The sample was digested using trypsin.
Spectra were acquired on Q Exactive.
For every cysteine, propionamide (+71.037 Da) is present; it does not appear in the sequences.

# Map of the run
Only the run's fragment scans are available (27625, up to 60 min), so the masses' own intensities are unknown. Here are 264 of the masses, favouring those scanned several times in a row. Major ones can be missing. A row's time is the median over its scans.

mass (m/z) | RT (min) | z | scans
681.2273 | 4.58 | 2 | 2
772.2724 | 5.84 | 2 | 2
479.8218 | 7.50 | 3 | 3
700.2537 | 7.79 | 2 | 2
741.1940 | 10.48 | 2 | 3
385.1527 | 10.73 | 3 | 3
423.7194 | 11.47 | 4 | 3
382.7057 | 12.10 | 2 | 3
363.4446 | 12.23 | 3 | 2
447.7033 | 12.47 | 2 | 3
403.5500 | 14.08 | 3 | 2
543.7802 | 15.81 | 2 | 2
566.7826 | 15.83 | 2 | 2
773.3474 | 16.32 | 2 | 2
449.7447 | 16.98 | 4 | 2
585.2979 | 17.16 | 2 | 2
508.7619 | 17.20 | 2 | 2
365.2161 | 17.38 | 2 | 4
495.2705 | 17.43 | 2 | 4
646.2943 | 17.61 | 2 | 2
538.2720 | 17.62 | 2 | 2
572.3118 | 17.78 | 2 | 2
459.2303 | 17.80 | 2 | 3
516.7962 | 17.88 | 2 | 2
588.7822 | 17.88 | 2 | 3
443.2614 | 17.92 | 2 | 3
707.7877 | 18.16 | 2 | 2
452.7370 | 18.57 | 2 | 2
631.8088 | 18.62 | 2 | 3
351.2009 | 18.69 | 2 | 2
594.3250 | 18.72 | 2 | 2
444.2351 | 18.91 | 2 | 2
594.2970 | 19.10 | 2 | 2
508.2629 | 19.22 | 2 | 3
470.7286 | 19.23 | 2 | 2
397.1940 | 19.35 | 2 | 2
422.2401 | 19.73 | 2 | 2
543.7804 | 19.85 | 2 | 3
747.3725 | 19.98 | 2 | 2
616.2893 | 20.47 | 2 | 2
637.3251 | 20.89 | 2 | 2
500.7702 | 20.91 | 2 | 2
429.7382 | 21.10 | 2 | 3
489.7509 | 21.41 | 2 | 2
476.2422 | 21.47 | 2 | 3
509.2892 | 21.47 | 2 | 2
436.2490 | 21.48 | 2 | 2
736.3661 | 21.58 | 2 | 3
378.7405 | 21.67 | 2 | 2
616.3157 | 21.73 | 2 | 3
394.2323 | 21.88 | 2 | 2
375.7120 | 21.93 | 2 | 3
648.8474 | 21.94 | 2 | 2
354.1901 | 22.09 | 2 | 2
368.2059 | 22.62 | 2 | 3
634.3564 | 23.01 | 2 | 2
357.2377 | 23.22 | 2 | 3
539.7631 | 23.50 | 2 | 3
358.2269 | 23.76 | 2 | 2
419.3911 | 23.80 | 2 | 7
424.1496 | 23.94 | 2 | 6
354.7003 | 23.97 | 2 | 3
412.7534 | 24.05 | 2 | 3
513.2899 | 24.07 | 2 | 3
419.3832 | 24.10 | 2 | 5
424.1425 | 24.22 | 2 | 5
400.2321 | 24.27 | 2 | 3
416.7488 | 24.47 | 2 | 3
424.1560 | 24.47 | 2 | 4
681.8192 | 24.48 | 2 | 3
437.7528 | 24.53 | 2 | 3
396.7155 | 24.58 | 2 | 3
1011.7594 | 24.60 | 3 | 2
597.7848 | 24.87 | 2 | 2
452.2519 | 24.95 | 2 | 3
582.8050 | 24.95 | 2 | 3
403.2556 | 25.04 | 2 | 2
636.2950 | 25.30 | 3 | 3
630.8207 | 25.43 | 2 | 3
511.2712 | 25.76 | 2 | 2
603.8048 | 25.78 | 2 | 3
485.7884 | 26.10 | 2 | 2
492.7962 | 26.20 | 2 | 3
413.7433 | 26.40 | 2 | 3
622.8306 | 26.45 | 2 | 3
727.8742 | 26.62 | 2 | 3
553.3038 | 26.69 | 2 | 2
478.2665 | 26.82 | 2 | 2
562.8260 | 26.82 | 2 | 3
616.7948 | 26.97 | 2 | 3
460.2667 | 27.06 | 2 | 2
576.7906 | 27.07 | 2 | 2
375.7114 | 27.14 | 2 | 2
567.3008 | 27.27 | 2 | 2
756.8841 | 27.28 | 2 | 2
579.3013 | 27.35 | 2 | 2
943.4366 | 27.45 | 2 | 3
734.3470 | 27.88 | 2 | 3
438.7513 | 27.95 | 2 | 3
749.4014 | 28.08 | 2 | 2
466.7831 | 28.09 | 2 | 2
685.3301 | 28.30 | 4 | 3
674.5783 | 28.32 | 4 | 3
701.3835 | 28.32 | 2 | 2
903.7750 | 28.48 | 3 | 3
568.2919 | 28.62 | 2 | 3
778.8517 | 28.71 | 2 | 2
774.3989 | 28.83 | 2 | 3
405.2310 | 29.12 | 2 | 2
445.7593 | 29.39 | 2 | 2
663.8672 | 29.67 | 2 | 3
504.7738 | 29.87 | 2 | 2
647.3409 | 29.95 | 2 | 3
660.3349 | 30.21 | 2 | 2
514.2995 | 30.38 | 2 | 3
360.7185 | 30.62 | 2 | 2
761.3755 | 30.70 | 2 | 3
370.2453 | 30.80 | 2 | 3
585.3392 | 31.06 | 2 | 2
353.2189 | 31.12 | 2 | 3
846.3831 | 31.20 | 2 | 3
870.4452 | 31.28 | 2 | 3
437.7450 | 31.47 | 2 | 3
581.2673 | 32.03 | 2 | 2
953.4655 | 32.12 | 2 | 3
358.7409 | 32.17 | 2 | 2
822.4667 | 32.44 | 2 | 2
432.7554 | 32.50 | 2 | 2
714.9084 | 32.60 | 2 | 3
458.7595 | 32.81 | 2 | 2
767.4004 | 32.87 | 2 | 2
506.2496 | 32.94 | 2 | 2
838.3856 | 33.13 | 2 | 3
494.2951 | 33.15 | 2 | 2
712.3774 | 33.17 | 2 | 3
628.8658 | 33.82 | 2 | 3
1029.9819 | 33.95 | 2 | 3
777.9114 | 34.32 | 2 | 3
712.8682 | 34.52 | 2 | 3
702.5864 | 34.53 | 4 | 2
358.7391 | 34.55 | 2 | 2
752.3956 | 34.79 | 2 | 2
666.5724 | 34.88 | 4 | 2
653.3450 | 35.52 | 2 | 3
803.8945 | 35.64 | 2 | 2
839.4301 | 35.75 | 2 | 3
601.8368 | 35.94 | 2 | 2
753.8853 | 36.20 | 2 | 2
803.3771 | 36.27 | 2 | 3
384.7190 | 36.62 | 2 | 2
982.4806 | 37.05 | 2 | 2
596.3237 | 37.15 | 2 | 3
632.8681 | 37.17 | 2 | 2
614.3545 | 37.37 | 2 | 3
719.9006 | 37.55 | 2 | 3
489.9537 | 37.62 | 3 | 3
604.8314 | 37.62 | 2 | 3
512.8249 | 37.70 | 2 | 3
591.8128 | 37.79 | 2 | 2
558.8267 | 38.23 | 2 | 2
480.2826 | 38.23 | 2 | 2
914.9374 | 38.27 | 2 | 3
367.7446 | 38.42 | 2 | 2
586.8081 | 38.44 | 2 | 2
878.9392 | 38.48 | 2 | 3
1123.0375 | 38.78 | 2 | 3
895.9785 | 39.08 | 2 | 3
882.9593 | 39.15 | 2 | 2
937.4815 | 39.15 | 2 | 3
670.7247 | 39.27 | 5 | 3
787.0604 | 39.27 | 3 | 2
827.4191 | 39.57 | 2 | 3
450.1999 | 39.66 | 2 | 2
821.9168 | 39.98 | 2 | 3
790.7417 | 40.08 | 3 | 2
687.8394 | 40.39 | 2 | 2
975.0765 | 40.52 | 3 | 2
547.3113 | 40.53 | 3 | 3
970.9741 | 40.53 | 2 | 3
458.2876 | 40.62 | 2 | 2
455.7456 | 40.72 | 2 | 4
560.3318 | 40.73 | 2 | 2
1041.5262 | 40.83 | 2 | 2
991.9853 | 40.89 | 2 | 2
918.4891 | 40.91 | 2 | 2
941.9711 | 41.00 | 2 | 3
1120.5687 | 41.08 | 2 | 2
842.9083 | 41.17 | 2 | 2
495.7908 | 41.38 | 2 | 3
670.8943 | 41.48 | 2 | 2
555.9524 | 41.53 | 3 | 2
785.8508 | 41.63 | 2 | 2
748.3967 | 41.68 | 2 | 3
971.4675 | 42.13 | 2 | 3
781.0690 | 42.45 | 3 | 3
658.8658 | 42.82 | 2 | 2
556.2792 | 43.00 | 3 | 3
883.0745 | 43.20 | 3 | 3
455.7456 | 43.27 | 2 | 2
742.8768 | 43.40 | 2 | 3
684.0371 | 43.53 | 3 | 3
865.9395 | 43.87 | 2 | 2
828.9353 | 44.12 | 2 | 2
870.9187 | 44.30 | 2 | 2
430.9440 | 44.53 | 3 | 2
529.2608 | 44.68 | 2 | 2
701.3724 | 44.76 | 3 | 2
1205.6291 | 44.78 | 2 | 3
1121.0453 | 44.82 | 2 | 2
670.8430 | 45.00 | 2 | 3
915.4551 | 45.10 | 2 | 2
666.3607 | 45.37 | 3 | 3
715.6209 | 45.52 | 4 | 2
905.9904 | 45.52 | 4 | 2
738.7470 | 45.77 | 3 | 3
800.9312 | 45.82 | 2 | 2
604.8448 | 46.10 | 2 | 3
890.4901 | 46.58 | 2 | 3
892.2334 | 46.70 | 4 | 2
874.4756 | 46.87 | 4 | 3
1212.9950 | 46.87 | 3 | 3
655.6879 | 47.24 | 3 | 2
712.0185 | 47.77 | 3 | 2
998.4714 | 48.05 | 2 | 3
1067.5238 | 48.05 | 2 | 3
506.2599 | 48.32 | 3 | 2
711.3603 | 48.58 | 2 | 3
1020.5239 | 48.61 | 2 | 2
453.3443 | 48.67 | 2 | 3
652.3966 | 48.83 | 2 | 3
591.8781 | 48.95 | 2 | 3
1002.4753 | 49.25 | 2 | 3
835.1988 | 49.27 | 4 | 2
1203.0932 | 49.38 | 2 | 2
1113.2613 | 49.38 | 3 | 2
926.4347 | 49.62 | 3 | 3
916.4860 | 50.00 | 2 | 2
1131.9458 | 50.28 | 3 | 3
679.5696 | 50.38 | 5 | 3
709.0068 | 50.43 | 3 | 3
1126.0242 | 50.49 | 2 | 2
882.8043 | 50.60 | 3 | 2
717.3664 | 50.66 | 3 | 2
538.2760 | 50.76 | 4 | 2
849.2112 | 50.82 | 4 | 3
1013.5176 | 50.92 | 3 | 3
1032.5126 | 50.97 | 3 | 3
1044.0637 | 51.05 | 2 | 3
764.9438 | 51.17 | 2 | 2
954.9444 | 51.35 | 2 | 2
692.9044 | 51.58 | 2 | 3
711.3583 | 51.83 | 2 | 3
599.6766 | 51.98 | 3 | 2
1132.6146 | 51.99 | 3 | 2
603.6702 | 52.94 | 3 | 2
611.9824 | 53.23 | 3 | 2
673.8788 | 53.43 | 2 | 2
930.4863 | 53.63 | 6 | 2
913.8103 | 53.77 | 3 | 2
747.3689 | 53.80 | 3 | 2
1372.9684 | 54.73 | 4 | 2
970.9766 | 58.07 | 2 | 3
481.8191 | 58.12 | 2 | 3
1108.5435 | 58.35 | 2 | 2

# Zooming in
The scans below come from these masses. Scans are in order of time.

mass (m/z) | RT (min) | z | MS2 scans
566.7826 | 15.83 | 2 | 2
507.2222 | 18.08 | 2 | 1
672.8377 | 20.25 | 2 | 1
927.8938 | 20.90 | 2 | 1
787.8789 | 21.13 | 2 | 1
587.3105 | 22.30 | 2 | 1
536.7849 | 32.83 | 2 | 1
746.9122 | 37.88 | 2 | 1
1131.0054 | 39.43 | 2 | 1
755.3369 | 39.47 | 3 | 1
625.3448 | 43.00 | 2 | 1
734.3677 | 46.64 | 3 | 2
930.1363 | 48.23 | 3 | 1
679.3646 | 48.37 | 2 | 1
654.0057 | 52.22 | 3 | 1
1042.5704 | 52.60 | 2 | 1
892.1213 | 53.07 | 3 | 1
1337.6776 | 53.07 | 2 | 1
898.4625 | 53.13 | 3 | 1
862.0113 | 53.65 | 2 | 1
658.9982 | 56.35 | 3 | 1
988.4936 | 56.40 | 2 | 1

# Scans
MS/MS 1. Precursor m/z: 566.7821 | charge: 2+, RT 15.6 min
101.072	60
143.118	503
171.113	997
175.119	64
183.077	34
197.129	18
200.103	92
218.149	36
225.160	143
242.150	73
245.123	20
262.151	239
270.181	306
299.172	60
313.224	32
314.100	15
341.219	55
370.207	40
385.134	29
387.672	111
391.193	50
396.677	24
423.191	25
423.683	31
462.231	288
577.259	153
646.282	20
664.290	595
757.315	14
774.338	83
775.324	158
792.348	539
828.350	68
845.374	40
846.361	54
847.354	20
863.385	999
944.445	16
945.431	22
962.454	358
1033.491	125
Candidate sequences:
1. VAVAQSDAESR - 0.99
Identified fragments:
* 863.385 = y(8)
* 171.113 = b(2)
* 664.290 = y(6)
* 792.348 = y(7)
* 143.118 = a(2)
* 962.454 = y(9)
* 270.181 = b(3)
* 462.231 = y(4)
* 262.151 = y(2)
* 775.324 = y(7)-NH3
* 577.259 = y(5)
* 1033.491 = y(10)
* 387.672 = y(7)-H2O++
* 200.103 = internal AQ
* 774.338 = y(7)-H2O
* 242.150 = internal AVA
* 175.119 = y(1)
* 101.072 = Q immonium
* 299.172 = internal VAQ
* 341.219 = b(4)
* 846.361 = y(8)-NH3
* 391.193 = y(3)
* 370.207 = internal AVAQ
* 845.374 = y(8)-H2O
* 313.224 = a(4)
* 423.683 = y(8)-NH3++
* 423.191 = y(8)-H2O++
* 396.677 = y(7)++
* 945.431 = y(9)-NH3
* 245.123 = y(2)-NH3
* 646.282 = y(6)-H2O
* 944.445 = y(9)-H2O

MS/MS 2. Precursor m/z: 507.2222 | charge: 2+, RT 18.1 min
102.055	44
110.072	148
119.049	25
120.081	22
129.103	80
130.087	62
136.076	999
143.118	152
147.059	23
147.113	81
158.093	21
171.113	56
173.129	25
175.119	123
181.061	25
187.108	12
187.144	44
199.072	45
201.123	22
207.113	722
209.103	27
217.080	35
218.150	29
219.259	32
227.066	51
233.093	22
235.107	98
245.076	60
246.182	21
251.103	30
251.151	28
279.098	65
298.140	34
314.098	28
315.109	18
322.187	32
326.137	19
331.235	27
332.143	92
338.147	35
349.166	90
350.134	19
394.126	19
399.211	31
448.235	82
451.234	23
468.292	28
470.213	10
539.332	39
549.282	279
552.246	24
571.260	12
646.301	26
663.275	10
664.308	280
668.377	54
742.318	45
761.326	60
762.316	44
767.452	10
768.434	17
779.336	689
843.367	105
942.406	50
Candidate sequences:
1. AYDDTVCR - 0.99
Identified fragments:
* 136.076 = Y immonium
* 207.113 = a(2)
* 779.336 = y(6)
* 664.308 = y(5)
* 549.282 = y(4)
* 175.119 = y(1)
* 235.107 = b(2)
* 332.143 = y(2)-NH3
* 349.166 = y(2)
* 448.235 = y(3)
* 279.098 = internal YD
* 761.326 = y(6)-H2O
* 942.406 = y(7)
* 199.072 = internal DT-H2O
* 762.316 = y(6)-NH3
* 217.080 = internal DT
* 251.103 = internal YD-CO
* 646.301 = y(5)-H2O
* 173.129 = internal TV-CO
* 201.123 = internal TV
* 158.093 = y(1)-NH3
* 394.126 = internal YDD
* 350.134 = b(3)
Another precursor seems to contribute: EDVEAHLAK (2+), giving y(1) 147.113, y(2) 218.150, b(2) 245.076, y(3) 331.235, y(4) 468.292, y(5) 539.332, y(6) 668.377

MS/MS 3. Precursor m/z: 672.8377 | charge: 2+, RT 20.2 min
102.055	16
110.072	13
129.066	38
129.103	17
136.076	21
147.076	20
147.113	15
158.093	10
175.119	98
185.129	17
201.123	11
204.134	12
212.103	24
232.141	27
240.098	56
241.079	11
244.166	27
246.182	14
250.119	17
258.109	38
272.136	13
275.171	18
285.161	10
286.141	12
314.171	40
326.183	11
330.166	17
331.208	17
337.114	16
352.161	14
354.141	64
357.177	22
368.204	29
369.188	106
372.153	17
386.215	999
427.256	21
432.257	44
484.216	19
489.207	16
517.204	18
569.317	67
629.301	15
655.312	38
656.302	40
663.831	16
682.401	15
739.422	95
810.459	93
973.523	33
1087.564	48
Candidate sequences:
1. EQNYAGIHTVGR - 0.99
Identified fragments:
* 175.119 = y(1)
* 739.422 = y(7)
* 810.459 = y(8)
* 569.317 = y(5)
* 354.141 = b(3)-H2O
* 240.098 = b(2)-H2O
* 1087.564 = y(10)
* 432.257 = y(4)
* 258.109 = b(2)
* 973.523 = y(9)
* 232.141 = y(2)
* 136.076 = Y immonium
* 517.204 = b(4)-H2O
* 331.208 = y(3)
* 372.153 = b(3)
* 102.055 = a(1)
* 663.831 = precursor-H2O++
* 682.401 = y(6)
* 110.072 = H immonium
* 241.079 = b(2)-NH3
* 158.093 = y(1)-NH3

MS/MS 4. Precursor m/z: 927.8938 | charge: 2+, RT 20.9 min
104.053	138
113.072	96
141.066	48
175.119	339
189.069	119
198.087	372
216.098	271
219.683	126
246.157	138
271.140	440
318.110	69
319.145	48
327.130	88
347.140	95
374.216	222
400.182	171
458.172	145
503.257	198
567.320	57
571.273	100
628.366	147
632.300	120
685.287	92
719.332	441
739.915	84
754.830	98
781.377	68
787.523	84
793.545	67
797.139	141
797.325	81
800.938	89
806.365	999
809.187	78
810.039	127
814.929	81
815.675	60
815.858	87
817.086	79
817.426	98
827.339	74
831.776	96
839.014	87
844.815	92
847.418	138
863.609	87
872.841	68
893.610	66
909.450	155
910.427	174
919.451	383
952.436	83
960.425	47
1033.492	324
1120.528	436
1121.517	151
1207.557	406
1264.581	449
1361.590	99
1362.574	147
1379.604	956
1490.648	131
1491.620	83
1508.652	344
Candidate sequences: not identified

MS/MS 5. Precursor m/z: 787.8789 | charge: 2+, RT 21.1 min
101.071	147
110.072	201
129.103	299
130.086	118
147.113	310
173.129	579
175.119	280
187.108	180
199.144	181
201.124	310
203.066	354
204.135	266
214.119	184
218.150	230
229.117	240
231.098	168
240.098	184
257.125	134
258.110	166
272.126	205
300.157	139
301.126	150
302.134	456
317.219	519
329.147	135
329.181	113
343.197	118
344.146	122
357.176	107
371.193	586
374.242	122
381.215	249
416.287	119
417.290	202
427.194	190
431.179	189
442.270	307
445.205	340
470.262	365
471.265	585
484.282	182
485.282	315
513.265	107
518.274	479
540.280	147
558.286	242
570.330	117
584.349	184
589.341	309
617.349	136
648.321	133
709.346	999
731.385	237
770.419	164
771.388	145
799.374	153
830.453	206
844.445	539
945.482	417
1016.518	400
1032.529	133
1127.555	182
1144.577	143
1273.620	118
Candidate sequences:
1. SDVEQADVNVHYAK - 0.99
Identified fragments:
* 518.274 = y(4)
* 302.134 = b(3)
* 945.482 = y(8)
* 1016.518 = y(9)
* 203.066 = b(2)
* 201.124 = y(2)-NH3
* 147.113 = y(1)
* 129.103 = y(1)-H2O
* 381.215 = y(3)
* 731.385 = y(6)
* 218.150 = y(2)
* 830.453 = y(7)
* 110.072 = H immonium
* 431.179 = b(4)
* 1127.555 = y(10)-NH3
* 101.071 = Q immonium
* 1144.577 = y(10)
* 329.147 = internal EQA
* 344.146 = internal DVE
* 1273.620 = y(11)
* 130.086 = y(1)-NH3
* 357.176 = internal VEQ

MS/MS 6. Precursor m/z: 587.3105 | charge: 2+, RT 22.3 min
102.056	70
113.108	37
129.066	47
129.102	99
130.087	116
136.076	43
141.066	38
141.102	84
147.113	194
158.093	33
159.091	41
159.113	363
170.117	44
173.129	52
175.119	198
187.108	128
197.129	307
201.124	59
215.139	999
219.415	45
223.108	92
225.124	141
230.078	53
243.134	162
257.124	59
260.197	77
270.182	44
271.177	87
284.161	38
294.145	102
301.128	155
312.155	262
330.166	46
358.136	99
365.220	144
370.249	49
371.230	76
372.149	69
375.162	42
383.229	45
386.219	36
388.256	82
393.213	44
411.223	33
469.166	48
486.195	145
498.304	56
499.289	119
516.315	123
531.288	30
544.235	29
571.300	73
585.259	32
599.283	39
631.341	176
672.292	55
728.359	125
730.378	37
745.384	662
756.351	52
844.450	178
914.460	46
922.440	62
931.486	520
Candidate sequences:
1. ELSVNDQQIK - 0.99
Identified fragments:
* 215.139 = a(2)
* 745.384 = y(6)
* 931.486 = y(8)
* 159.113 = internal SV-CO
* 312.155 = b(3)-H2O
* 147.113 = y(1)
* 844.450 = y(7)
* 631.341 = y(5)
* 243.134 = b(2)
* 486.195 = internal NDQQ
* 225.124 = b(2)-H2O
* 187.108 = internal SV
* 728.359 = y(6)-NH3
* 516.315 = y(4)
* 499.289 = y(4)-NH3
* 130.087 = y(1)-NH3
* 129.102 = y(1)-H2O
* 358.136 = internal NDQ
* 388.256 = y(3)
* 260.197 = y(2)
* 371.230 = y(3)-NH3
* 102.056 = a(1)
* 372.149 = internal DQQ
* 257.124 = internal QQ
* 201.124 = internal LS
* 498.304 = y(4)-H2O
* 230.078 = internal ND
* 173.129 = internal LS-CO
* 914.460 = y(8)-NH3
* 330.166 = b(3)
* 411.223 = b(4)-H2O

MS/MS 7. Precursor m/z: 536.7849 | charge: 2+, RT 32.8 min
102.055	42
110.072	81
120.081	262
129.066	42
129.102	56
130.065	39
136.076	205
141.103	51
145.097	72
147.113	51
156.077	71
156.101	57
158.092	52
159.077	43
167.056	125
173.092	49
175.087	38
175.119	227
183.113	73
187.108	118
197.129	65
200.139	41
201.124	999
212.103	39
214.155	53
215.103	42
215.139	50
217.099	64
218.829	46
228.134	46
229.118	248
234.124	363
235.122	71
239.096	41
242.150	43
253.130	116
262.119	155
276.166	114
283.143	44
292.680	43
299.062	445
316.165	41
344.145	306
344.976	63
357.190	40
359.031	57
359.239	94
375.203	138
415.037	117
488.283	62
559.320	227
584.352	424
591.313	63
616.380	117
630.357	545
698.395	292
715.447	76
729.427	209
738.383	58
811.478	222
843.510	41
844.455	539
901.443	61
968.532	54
Candidate sequences:
1. DIDVAAEALR - 0.99
Identified fragments:
* 201.124 = a(2)
* 630.357 = y(6)
* 844.455 = y(8)
* 344.145 = b(3)
* 229.118 = b(2)
* 175.119 = y(1)
* 559.320 = y(5)
* 729.427 = y(7)
* 187.108 = internal DV-CO
* 359.239 = y(3)
* 488.283 = y(4)
* 158.092 = y(1)-NH3
* 242.150 = internal VAA
* 215.103 = internal DV
* 102.055 = E immonium

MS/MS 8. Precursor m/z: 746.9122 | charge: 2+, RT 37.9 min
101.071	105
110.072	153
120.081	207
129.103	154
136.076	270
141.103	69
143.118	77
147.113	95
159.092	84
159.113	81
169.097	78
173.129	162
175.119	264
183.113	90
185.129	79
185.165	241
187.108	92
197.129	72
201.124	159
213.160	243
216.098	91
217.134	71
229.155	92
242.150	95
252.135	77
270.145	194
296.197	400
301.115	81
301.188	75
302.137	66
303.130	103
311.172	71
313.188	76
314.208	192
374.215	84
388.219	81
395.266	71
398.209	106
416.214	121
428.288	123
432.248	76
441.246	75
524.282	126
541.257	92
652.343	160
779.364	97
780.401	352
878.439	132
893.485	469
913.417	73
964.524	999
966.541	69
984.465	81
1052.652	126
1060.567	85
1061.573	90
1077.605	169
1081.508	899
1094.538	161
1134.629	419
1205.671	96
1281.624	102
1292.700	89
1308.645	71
Candidate sequences:
1. LSSAGIAIQQFTTR - 0.99
Identified fragments:
* 964.524 = y(8)
* 893.485 = y(7)
* 1134.629 = y(10)
* 780.401 = y(6)
* 175.119 = y(1)
* 120.081 = F immonium
* 270.145 = b(3)-H2O
* 1077.605 = y(9)
* 173.129 = a(2)
* 652.343 = y(5)
* 201.124 = b(2)
* 524.282 = y(4)
* 416.214 = b(5)
* 101.071 = Q immonium
* 303.130 = internal SSAG
* 1205.671 = y(11)
* 242.150 = internal IQ
* 216.098 = internal SAG
* 183.113 = b(2)-H2O
* 1292.700 = y(12)
* 388.219 = a(5)
* 185.129 = internal IA
* 313.188 = internal AIQ
* 441.246 = internal AIQQ

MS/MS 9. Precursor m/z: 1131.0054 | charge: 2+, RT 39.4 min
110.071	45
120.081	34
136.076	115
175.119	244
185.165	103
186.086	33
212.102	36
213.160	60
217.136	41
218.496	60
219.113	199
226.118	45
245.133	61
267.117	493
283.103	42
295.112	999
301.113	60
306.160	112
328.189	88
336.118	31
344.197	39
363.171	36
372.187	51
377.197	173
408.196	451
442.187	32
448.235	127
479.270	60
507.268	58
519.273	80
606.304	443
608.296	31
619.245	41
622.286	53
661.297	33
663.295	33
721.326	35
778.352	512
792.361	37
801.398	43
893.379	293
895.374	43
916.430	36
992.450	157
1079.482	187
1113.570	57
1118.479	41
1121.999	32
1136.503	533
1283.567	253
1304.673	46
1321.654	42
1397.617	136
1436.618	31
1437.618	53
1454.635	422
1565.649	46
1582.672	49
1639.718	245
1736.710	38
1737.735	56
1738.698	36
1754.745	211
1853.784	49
Candidate sequences:
1. YMLVDGQGNFGSVDGDSAAAMR - 0.99
Identified fragments:
* 295.112 = b(2)
* 1136.503 = y(12)
* 778.352 = y(8)
* 267.117 = a(2)
* 408.196 = b(3)
* 606.304 = y(6)
* 1454.635 = y(15)
* 893.379 = y(9)
* 1283.567 = y(13)
* 1639.718 = y(17)
* 175.119 = y(1)
* 1754.745 = y(18)
* 1079.482 = y(11)
* 377.197 = y(3)
* 992.450 = y(10)
* 1397.617 = y(14)
* 448.235 = y(4)
* 136.076 = Y immonium
* 306.160 = y(2)
* 185.165 = internal LV-CO
* 328.189 = internal LVD
* 519.273 = y(5)
* 245.133 = internal ML
* 213.160 = internal LV
* 479.270 = a(4)
* 301.113 = internal DGQ
* 507.268 = b(4)
* 622.286 = b(5)
* 1437.618 = y(15)-NH3
* 217.136 = internal ML-CO
* 721.326 = y(7)
* 120.081 = F immonium
* 186.086 = internal GQ
* 661.297 = b(6)-H2O
* 1121.999 = precursor-H2O++
* 1436.618 = y(15)-H2O

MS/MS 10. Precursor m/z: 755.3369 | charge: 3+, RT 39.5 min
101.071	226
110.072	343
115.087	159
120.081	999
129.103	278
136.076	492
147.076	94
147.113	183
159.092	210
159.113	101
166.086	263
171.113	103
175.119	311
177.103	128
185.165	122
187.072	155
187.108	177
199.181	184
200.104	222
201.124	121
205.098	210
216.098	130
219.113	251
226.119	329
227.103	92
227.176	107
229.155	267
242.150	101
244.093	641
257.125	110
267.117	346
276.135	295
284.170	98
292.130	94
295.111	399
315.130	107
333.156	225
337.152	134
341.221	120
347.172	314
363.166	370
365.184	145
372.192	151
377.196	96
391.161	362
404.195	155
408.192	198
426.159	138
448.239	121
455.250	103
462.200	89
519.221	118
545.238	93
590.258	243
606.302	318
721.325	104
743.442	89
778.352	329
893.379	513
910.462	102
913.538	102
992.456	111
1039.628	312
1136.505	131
Candidate sequences:
1. YMLVDGQGN[Deamidated]FGSVDGDSAAAMR isolated at M+2 - 0.60
2. YMLVDGQ[Deamidated]GNFGSVDGDSAAAMR isolated at M+2 - 0.15
3. YMLVDGQGNFGSVDGDSAAAMR isolated at M+3 - 0.10
Either deamidation, or the instrument picked a heavier isotope.
Identified fragments, assuming the first:
* 120.081 = F immonium
* 893.379 = y(9)
* 136.076 = Y immonium
* 295.111 = b(2)
* 267.117 = a(2)
* 778.352 = y(8)
* 606.302 = y(6)
* 175.119 = y(1)
* 101.071 = Q immonium
* 408.192 = b(3)
* 1136.505 = y(12)
* 448.239 = y(4)
* 992.456 = y(10)
* 721.325 = y(7)
* 377.196 = y(3)
* 292.130 = internal FGS

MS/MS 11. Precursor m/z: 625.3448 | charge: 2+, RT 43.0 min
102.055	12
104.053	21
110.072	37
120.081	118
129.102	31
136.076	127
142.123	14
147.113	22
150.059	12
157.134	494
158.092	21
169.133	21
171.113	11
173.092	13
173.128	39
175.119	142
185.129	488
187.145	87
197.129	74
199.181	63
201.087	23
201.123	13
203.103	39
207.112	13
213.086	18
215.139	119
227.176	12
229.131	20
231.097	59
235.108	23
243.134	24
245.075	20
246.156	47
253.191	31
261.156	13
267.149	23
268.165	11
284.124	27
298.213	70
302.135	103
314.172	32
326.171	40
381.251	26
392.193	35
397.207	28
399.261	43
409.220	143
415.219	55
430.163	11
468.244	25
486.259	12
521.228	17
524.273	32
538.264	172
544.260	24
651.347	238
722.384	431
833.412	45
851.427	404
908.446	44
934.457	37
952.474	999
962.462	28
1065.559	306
Candidate sequences:
1. ALITEALEYAR - 0.99
Identified fragments:
* 952.474 = y(8)
* 157.134 = a(2)
* 185.129 = b(2)
* 722.384 = y(6)
* 851.427 = y(7)
* 1065.559 = y(9)
* 651.347 = y(5)
* 538.264 = y(4)
* 409.220 = y(3)
* 175.119 = y(1)
* 136.076 = Y immonium
* 215.139 = internal IT
* 302.135 = internal TEA
* 187.145 = internal IT-CO
* 197.129 = internal IT-H2O
* 298.213 = b(3)
* 199.181 = internal LI-CO
* 231.097 = internal TE
* 415.219 = internal ITEA
* 246.156 = y(2)
* 833.412 = y(7)-H2O
* 399.261 = b(4)
* 203.103 = internal TE-CO
* 934.457 = y(8)-H2O
* 392.193 = y(3)-NH3
* 314.172 = internal EAL
* 524.273 = y(9)-H2O++
* 284.124 = internal TEA-H2O
* 381.251 = b(4)-H2O
* 243.134 = internal LE
* 201.087 = internal EA
* 235.108 = internal YA
* 158.092 = y(1)-NH3
* 229.131 = y(2)-NH3
* 213.086 = internal TE-H2O
* 207.112 = internal YA-CO
* 173.092 = internal EA-CO
* 227.176 = internal LI
* 102.055 = E immonium

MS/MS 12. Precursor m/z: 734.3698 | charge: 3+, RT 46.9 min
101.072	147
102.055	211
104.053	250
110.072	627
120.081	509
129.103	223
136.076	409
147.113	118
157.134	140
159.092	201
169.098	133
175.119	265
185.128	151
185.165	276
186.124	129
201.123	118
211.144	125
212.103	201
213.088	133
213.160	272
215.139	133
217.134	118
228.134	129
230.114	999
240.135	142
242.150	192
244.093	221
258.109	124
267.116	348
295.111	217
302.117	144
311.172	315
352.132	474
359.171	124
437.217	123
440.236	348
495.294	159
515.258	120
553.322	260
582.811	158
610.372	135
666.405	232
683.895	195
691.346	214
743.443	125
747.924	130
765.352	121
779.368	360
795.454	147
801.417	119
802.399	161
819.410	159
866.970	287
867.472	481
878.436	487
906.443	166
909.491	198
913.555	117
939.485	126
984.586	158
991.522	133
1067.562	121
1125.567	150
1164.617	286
Candidate sequences:
1. FPNVYGIDMPSANELIAHGR - 0.99
Identified fragments:
* 110.072 = H immonium
* 120.081 = F immonium
* 136.076 = Y immonium
* 440.236 = y(4)
* 311.172 = internal PNV
* 1164.617 = y(11)
* 175.119 = y(1)
* 553.322 = y(5)
* 104.053 = M immonium
* 666.405 = y(6)
* 102.055 = E immonium
* 909.491 = y(8)
* 906.443 = b(8)
* 582.811 = y(11)++
* 795.454 = y(7)
* 359.171 = b(3)
* 1067.562 = y(10)
* 217.134 = a(2)

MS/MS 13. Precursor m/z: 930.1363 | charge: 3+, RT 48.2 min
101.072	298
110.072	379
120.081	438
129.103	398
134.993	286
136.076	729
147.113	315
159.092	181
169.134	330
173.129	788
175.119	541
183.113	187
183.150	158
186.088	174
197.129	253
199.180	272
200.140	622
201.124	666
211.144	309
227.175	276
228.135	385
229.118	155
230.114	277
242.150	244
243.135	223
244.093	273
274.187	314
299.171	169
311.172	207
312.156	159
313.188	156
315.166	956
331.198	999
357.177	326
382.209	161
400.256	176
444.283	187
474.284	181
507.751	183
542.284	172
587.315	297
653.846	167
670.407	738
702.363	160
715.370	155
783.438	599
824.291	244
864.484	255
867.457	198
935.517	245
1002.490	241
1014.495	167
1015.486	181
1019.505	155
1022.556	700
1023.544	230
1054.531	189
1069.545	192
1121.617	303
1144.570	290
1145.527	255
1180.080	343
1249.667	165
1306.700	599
Candidate sequences:
1. SLNIAGDICIYTNHFHTIEELPSK isolated at M+2 - 0.90
Identified fragments:
* 331.198 = y(3)
* 315.166 = b(3)
* 173.129 = a(2)
* 136.076 = Y immonium
* 201.124 = b(2)
* 120.081 = F immonium
* 129.103 = y(1)-H2O
* 110.072 = H immonium
* 1180.080 = y(20)++
* 357.177 = internal IAGD
* 147.113 = y(1)
* 244.093 = internal AGD
* 242.150 = internal IAG
* 1054.531 = b(10)-NH3
* 444.283 = y(4)
* 183.113 = b(2)-H2O
* 299.171 = internal NIA
* 702.363 = y(6)
* 313.188 = y(3)-H2O

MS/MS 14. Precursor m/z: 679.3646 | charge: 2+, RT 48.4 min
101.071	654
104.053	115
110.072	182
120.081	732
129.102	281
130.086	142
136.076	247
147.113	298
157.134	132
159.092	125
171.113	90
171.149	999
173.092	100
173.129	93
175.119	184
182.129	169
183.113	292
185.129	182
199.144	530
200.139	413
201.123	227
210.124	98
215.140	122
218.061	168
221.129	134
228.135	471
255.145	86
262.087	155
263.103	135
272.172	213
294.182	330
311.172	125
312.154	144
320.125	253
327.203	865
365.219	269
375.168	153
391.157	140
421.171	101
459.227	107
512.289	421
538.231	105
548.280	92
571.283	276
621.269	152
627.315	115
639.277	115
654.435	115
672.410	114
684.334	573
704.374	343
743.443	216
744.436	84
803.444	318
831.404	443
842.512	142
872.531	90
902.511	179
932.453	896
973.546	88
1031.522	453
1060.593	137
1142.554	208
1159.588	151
Candidate sequences:
1. VVQVTFGDFAFK - 0.99
Identified fragments:
* 171.149 = a(2)
* 932.453 = y(8)
* 327.203 = b(3)
* 120.081 = F immonium
* 101.071 = Q immonium
* 684.334 = y(6)
* 199.144 = b(2)
* 228.135 = internal VQ
* 1031.522 = y(9)
* 831.404 = y(7)
* 512.289 = y(4)
* 200.139 = internal VQ-CO
* 294.182 = y(2)
* 147.113 = y(1)
* 183.113 = internal VT-H2O
* 129.102 = y(1)-H2O
* 571.283 = y(10)-H2O++
* 365.219 = y(3)
* 320.125 = internal FGD
* 201.123 = internal VT
* 1142.554 = y(10)-NH3
* 1159.588 = y(10)
* 130.086 = y(1)-NH3
* 263.103 = internal DF
* 627.315 = y(5)
* 421.171 = internal TFGD
* 173.129 = internal VT-CO

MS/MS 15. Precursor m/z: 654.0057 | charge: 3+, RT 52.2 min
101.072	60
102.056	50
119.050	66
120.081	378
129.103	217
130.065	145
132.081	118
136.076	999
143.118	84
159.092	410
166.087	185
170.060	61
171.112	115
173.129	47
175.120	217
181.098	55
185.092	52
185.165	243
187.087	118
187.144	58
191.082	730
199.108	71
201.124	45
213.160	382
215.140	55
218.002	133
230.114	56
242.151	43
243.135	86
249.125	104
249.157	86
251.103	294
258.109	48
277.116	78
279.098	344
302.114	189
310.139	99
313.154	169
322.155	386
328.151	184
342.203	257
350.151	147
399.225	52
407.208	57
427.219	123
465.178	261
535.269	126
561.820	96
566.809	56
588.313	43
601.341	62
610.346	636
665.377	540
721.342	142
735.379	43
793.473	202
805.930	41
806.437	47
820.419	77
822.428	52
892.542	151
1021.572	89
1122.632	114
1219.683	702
Candidate sequences:
1. YWDYIPTEVKPFFVR - 0.99
Identified fragments:
* 136.076 = Y immonium
* 1219.683 = y(10)
* 610.346 = y(10)++
* 665.377 = y(5)
* 159.092 = W immonium
* 322.155 = a(2)
* 120.081 = F immonium
* 279.098 = internal DY
* 251.103 = internal DY-CO
* 465.178 = b(3)
* 175.120 = y(1)
* 793.473 = y(6)
* 302.114 = internal WD
* 328.151 = internal PTE
* 892.542 = y(7)
* 350.151 = b(2)
* 427.219 = internal PTEV
* 171.112 = internal PT-CO
* 1122.632 = y(9)
* 310.139 = internal PTE-H2O
* 561.820 = y(9)++
* 199.108 = internal PT
* 601.341 = y(10)-H2O++
* 181.098 = internal PT-H2O
* 102.056 = E immonium
* 806.437 = y(13)++ M+1
* 805.930 = y(13)++

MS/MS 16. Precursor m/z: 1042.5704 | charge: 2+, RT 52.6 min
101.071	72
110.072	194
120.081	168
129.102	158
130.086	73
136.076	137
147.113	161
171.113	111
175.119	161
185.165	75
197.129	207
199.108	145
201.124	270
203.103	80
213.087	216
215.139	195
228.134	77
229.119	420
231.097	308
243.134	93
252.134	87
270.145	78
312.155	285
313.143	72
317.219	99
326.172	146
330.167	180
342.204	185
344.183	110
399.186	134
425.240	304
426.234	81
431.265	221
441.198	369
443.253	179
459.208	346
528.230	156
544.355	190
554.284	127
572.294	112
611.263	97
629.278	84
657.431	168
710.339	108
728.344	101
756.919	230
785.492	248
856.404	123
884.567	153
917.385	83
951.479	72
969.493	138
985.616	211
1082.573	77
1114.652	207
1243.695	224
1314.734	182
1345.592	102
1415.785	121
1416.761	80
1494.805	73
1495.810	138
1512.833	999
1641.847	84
Candidate sequences:
1. IDITEPTAEETVQIINGLK - 0.90
Identified fragments:
* 1512.833 = y(14)
* 229.119 = b(2)
* 459.208 = internal DITE
* 231.097 = internal TE
* 425.240 = b(4)-H2O
* 312.155 = internal DIT-H2O
* 201.124 = a(2)
* 785.492 = y(7)
* 756.919 = y(14)++
* 1243.695 = y(11)
* 431.265 = y(4)
* 213.087 = internal TE-H2O
* 985.616 = y(9)
* 197.129 = internal IT-H2O
* 1114.652 = y(10)
* 215.139 = internal IT
* 544.355 = y(5)
* 342.204 = b(3)
* 1314.734 = y(12)
* 330.167 = internal DIT
* 443.253 = b(4)
* 657.431 = y(6)
* 147.113 = y(1)
* 129.102 = y(1)-H2O
* 528.230 = internal PTAEE
* 884.567 = y(8)
* 326.172 = internal ITE-H2O
* 199.108 = internal PT
* 1495.810 = y(14)-NH3
* 554.284 = b(5)-H2O
* 1415.785 = y(13)
* 572.294 = b(5)
* 171.113 = internal GL
* 344.183 = internal ITE
* 317.219 = y(3)
* 252.134 = internal PTA-H2O
* 629.278 = internal PTAEET
* 203.103 = internal TE-CO
* 270.145 = internal PTA
* 228.134 = internal VQ
* 130.086 = y(1)-NH3
* 1494.805 = y(14)-H2O
* 101.071 = Q immonium

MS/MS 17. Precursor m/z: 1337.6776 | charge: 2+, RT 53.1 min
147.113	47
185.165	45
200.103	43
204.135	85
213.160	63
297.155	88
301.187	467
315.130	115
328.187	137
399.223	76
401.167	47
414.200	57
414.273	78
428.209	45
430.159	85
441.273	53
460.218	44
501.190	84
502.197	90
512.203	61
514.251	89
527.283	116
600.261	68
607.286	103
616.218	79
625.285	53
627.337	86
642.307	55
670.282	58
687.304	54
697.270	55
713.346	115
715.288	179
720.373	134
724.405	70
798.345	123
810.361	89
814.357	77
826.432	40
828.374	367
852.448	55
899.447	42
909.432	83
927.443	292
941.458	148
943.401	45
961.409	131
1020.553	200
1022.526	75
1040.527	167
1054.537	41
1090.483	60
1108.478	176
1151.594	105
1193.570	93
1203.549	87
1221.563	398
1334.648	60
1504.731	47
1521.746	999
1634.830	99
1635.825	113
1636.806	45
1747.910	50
Candidate sequences:
1. IVDAQGEDVLIPGTDMPAQYFLPGK - 0.99
Identified fragments:
* 1521.746 = y(14)
* 301.187 = y(3)
* 828.374 = b(8)
* 927.443 = b(9)
* 1020.553 = y(9)
* 1040.527 = b(10)
* 328.187 = b(3)
* 720.373 = internal PAQYFL
* 527.283 = b(5)
* 713.346 = b(7)
* 315.130 = internal DAQ
* 1635.825 = y(15) M+1
* 1151.594 = y(10)
* 607.286 = internal PAQYF
* 1634.830 = y(15)
* 502.197 = internal PGTDM
* 810.361 = b(8)-H2O
* 297.155 = internal PAQ
* 430.159 = internal QGED
* 204.135 = y(2)
* 909.432 = b(9)-H2O
* 414.273 = y(4)
* 399.223 = b(4)
* 724.405 = y(6)
* 213.160 = b(2)
* 414.200 = internal VDAQ
* 441.273 = internal DVLI
* 1747.910 = y(16)
* 401.167 = internal GEDV
* 147.113 = y(1)
* 185.165 = a(2)
* 460.218 = internal PAQY
* 200.103 = internal AQ
* 899.447 = a(9)

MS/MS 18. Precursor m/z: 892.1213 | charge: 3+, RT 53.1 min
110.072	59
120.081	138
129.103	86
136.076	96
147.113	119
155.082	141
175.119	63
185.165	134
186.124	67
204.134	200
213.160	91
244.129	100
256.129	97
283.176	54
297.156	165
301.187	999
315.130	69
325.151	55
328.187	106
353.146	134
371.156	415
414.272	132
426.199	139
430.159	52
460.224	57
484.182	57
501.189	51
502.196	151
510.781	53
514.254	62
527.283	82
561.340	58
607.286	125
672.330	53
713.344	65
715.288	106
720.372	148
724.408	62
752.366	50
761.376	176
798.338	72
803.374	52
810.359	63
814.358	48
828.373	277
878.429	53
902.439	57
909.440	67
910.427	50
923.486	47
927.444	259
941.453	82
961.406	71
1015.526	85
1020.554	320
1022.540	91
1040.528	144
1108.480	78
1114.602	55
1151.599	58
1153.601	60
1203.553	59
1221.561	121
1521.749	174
Same neutral mass as scan 17, at another charge and at about the same time. Shared peaks include scan 17's y(1), y(2), y(3), y(4), y(6), y(9), y(10) and y(14).
Candidate sequences:
1. IVDAQGEDVLIPGTDMPAQYFLPGK - 0.99
Identified fragments:
* 301.187 = y(3)
* 371.156 = internal PGTD
* 1020.554 = y(9)
* 828.373 = b(8)
* 927.444 = b(9)
* 204.134 = y(2)
* 761.376 = y(14)++
* 1521.749 = y(14)
* 297.156 = internal PAQ
* 502.196 = internal PGTDM
* 720.372 = internal PAQYFL
* 1040.528 = b(10)
* 155.082 = internal PG
* 120.081 = F immonium
* 185.165 = a(2)
* 414.272 = y(4)
* 607.286 = internal PAQYF
* 147.113 = y(1)
* 328.187 = b(3)
* 256.129 = internal PGT
* 136.076 = Y immonium
* 213.160 = b(2)
* 129.103 = y(1)-H2O
* 527.283 = b(5)
* 315.130 = internal DAQ
* 909.440 = b(9)-H2O
* 186.124 = y(2)-H2O
* 713.344 = b(7)
* 810.359 = b(8)-H2O
* 724.408 = y(6)
* 1153.601 = b(11)
* 1151.599 = y(10)
* 561.340 = y(5)
* 283.176 = y(3)-H2O
* 510.781 = y(9)++
* 430.159 = internal QGED
* 752.366 = y(14)-H2O++
Another precursor seems to contribute: IAAELGLVLVMPDTSPR (2+), giving y(1) 175.119, y(6) 672.330, y(7) 803.374, y(8) 902.439, y(9) 1015.526, y(10) 1114.602

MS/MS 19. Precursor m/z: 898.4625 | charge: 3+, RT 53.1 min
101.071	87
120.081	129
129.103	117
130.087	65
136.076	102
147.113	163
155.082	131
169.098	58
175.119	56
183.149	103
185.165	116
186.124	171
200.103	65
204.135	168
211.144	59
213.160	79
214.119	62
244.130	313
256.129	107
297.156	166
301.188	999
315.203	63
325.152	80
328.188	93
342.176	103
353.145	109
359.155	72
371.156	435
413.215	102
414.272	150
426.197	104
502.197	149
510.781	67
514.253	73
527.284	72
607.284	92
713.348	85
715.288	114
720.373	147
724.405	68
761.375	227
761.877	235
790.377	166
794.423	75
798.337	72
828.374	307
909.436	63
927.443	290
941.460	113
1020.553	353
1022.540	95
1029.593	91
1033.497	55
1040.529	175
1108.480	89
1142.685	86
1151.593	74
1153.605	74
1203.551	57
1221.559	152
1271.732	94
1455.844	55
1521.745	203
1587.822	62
Candidate sequences:
1. IVDAQGEDVLIP[Oxidation]GTDMPAQYFLPGK isolated at M+3 - 0.50
2. IVDAQGEDVLIPGTDM[Oxidation]PAQYFLPGK isolated at M+3 - 0.40
The site of the modification is ambiguous.
Identified fragments, assuming the first:
* 301.188 = y(3)
* 1020.553 = y(9)
* 828.374 = b(8)
* 927.443 = b(9)
* 1521.745 = b(15)-H2O
* 1040.529 = b(10)
* 186.124 = y(2)-H2O
* 204.135 = y(2)
* 297.156 = internal PAQ
* 147.113 = y(1)
* 414.272 = y(4)
* 720.373 = internal PAQYFL
* 155.082 = internal PG
* 120.081 = F immonium
* 129.103 = y(1)-H2O
* 185.165 = a(2)
* 183.149 = internal LP-CO
* 136.076 = Y immonium
* 328.188 = b(3)
* 607.284 = internal PAQYF
* 101.071 = Q immonium
* 713.348 = b(7)
* 213.160 = b(2)
* 1151.593 = y(10)
* 1153.605 = b(11)
* 527.284 = b(5)
* 724.405 = y(6)
* 510.781 = y(9)++
* 200.103 = internal AQ
* 130.087 = y(1)-NH3
* 909.436 = b(9)-H2O
* 211.144 = internal LP
* 169.098 = internal PA

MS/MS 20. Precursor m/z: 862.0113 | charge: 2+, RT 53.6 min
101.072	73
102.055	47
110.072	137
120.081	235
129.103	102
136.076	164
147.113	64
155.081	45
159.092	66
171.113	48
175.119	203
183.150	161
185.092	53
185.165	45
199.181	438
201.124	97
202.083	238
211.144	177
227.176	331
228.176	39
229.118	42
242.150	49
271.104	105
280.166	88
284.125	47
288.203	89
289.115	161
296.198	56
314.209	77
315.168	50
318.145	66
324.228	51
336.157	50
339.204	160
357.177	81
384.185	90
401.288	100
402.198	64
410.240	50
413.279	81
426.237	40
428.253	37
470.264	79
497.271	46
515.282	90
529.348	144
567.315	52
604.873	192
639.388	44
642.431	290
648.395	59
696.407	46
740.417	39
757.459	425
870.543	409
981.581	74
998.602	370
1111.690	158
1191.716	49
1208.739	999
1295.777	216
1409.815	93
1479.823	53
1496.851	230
Candidate sequences:
1. LLSNSPLQIDIQLLR - 0.99
Identified fragments:
* 1208.739 = y(10)
* 199.181 = a(2)
* 757.459 = y(6)
* 870.543 = y(7)
* 998.602 = y(8)
* 227.176 = b(2)
* 642.431 = y(5)
* 202.083 = internal SN
* 1496.851 = y(13)
* 1295.777 = y(11)
* 175.119 = y(1)
* 604.873 = y(10)++
* 211.144 = internal PL
* 183.150 = internal PL-CO
* 289.115 = internal SNS
* 339.204 = internal PLQ
* 1111.690 = y(9)
* 529.348 = y(4)
* 271.104 = internal SNS-H2O
* 401.288 = y(3)
* 201.124 = internal LS
* 1409.815 = y(12)
* 515.282 = b(5)
* 288.203 = y(2)
* 357.177 = internal QID
* 470.264 = internal LQID
* 314.209 = b(3)
* 981.581 = y(8)-NH3
* 101.072 = Q immonium
* 402.198 = internal LSNS
* 648.395 = y(11)++
* 296.198 = b(3)-H2O
* 185.092 = internal SP
* 1479.823 = y(13)-NH3
* 567.315 = internal PLQID
* 315.168 = internal LSN
* 410.240 = b(4)-H2O
* 242.150 = internal LQ
* 1191.716 = y(10)-NH3
* 497.271 = b(5)-H2O
* 696.407 = y(12)-H2O++
* 639.388 = y(11)-H2O++
* 229.118 = internal ID
* 426.237 = internal SPLQ
* 228.176 = b(2) M+1
* 428.253 = b(4)

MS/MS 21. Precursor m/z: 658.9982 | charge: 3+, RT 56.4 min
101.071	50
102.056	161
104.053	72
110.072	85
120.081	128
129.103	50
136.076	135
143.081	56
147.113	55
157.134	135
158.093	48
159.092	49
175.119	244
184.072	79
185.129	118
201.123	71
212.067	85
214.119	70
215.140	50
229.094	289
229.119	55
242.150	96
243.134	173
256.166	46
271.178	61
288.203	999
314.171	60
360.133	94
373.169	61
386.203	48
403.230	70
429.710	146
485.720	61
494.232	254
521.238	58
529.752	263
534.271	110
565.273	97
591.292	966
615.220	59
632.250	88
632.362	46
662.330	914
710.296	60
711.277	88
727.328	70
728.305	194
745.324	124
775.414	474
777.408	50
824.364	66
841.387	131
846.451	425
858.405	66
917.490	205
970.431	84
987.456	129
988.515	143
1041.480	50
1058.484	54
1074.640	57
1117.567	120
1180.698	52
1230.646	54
Candidate sequences:
1. NNMGNTLLEAAALAGMDLR - 0.99
Identified fragments:
* 288.203 = y(2)
* 591.292 = y(5)
* 662.330 = y(6)
* 775.414 = y(7)
* 846.451 = y(8)
* 229.094 = b(2)
* 175.119 = y(1)
* 917.490 = y(9)
* 728.305 = b(7)-NH3
* 243.134 = internal LE
* 102.056 = E immonium
* 157.134 = internal AL-CO
* 841.387 = b(8)-NH3
* 987.456 = b(9)
* 745.324 = b(7)
* 1117.567 = y(11)
* 185.129 = internal AL
* 534.271 = y(4)
* 242.150 = internal LAG
* 360.133 = b(3)
* 632.250 = b(6)
* 212.067 = b(2)-NH3
* 970.431 = b(9)-NH3
* 104.053 = M immonium
* 201.123 = internal DL-CO
* 214.119 = internal AAA
* 403.230 = y(3)
* 271.178 = y(2)-NH3
* 314.171 = internal LEA
* 615.220 = b(6)-NH3
* 143.081 = internal AA
* 229.119 = internal DL
* 1230.646 = y(12)
* 215.140 = internal TL
* 158.093 = y(1)-NH3
* 386.203 = y(3)-NH3
* 256.166 = internal AAL

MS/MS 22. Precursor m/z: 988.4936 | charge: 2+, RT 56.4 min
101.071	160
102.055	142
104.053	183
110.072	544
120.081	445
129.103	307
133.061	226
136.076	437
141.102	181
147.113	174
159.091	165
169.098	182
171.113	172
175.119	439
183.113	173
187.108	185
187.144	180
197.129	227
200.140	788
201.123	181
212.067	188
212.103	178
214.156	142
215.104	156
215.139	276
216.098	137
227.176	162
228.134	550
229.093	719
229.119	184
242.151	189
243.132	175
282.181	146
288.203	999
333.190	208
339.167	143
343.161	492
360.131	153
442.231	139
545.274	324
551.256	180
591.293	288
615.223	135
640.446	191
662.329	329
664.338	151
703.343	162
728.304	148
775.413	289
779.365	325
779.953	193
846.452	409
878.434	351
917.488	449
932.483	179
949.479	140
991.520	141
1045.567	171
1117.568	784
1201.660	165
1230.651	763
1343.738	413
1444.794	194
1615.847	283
Candidate sequences:
1. NNMGNTLLEAAALAGMDLR isolated at M+1 - 0.99
Identified fragments:
* 288.203 = y(2)
* 1117.568 = y(11)
* 1230.651 = y(12)
* 229.093 = b(2)
* 343.161 = internal EAAA
* 917.488 = y(9)
* 175.119 = y(1)
* 1343.738 = y(13)
* 846.452 = y(8)
* 662.329 = y(6)
* 775.413 = y(7)
* 591.293 = y(5)
* 1615.847 = y(16)
* 1444.794 = y(14)
* 242.151 = internal LAG
* 212.067 = b(2)-NH3
* 104.053 = M immonium
* 360.131 = b(3)
* 728.304 = b(7)-NH3
* 102.055 = E immonium
* 615.223 = b(6)-NH3

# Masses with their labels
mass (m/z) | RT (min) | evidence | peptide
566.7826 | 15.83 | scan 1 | VAVAQSDAESR
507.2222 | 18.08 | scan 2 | AYDDTVCR
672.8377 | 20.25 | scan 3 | EQNYAGIHTVGR
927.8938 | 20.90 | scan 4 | unknown
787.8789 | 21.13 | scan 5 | SDVEQADVNVHYAK
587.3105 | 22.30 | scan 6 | ELSVNDQQIK
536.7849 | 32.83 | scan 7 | DIDVAAEALR
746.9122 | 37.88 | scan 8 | LSSAGIAIQQFTTR
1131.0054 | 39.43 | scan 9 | YMLVDGQGNFGSVDGDSAAAMR
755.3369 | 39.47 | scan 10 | YMLVDGQGN[Deamidated]FGSVDGDSAAAMR isolated at M+2 (uncertain)
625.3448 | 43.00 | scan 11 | ALITEALEYAR
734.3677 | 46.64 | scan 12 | FPNVYGIDMPSANELIAHGR
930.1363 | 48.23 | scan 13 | SLNIAGDICIYTNHFHTIEELPSK isolated at M+2
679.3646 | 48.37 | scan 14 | VVQVTFGDFAFK
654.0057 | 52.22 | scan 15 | YWDYIPTEVKPFFVR
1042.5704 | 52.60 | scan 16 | IDITEPTAEETVQIINGLK
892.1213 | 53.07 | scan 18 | IVDAQGEDVLIPGTDMPAQYFLPGK
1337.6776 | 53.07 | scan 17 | IVDAQGEDVLIPGTDMPAQYFLPGK
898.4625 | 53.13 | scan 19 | IVDAQGEDVLIP[Oxidation]GTDMPAQYFLPGK isolated at M+3 (site uncertain)
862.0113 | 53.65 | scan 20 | LLSNSPLQIDIQLLR
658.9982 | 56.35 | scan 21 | NNMGNTLLEAAALAGMDLR
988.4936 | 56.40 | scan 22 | NNMGNTLLEAAALAGMDLR isolated at M+1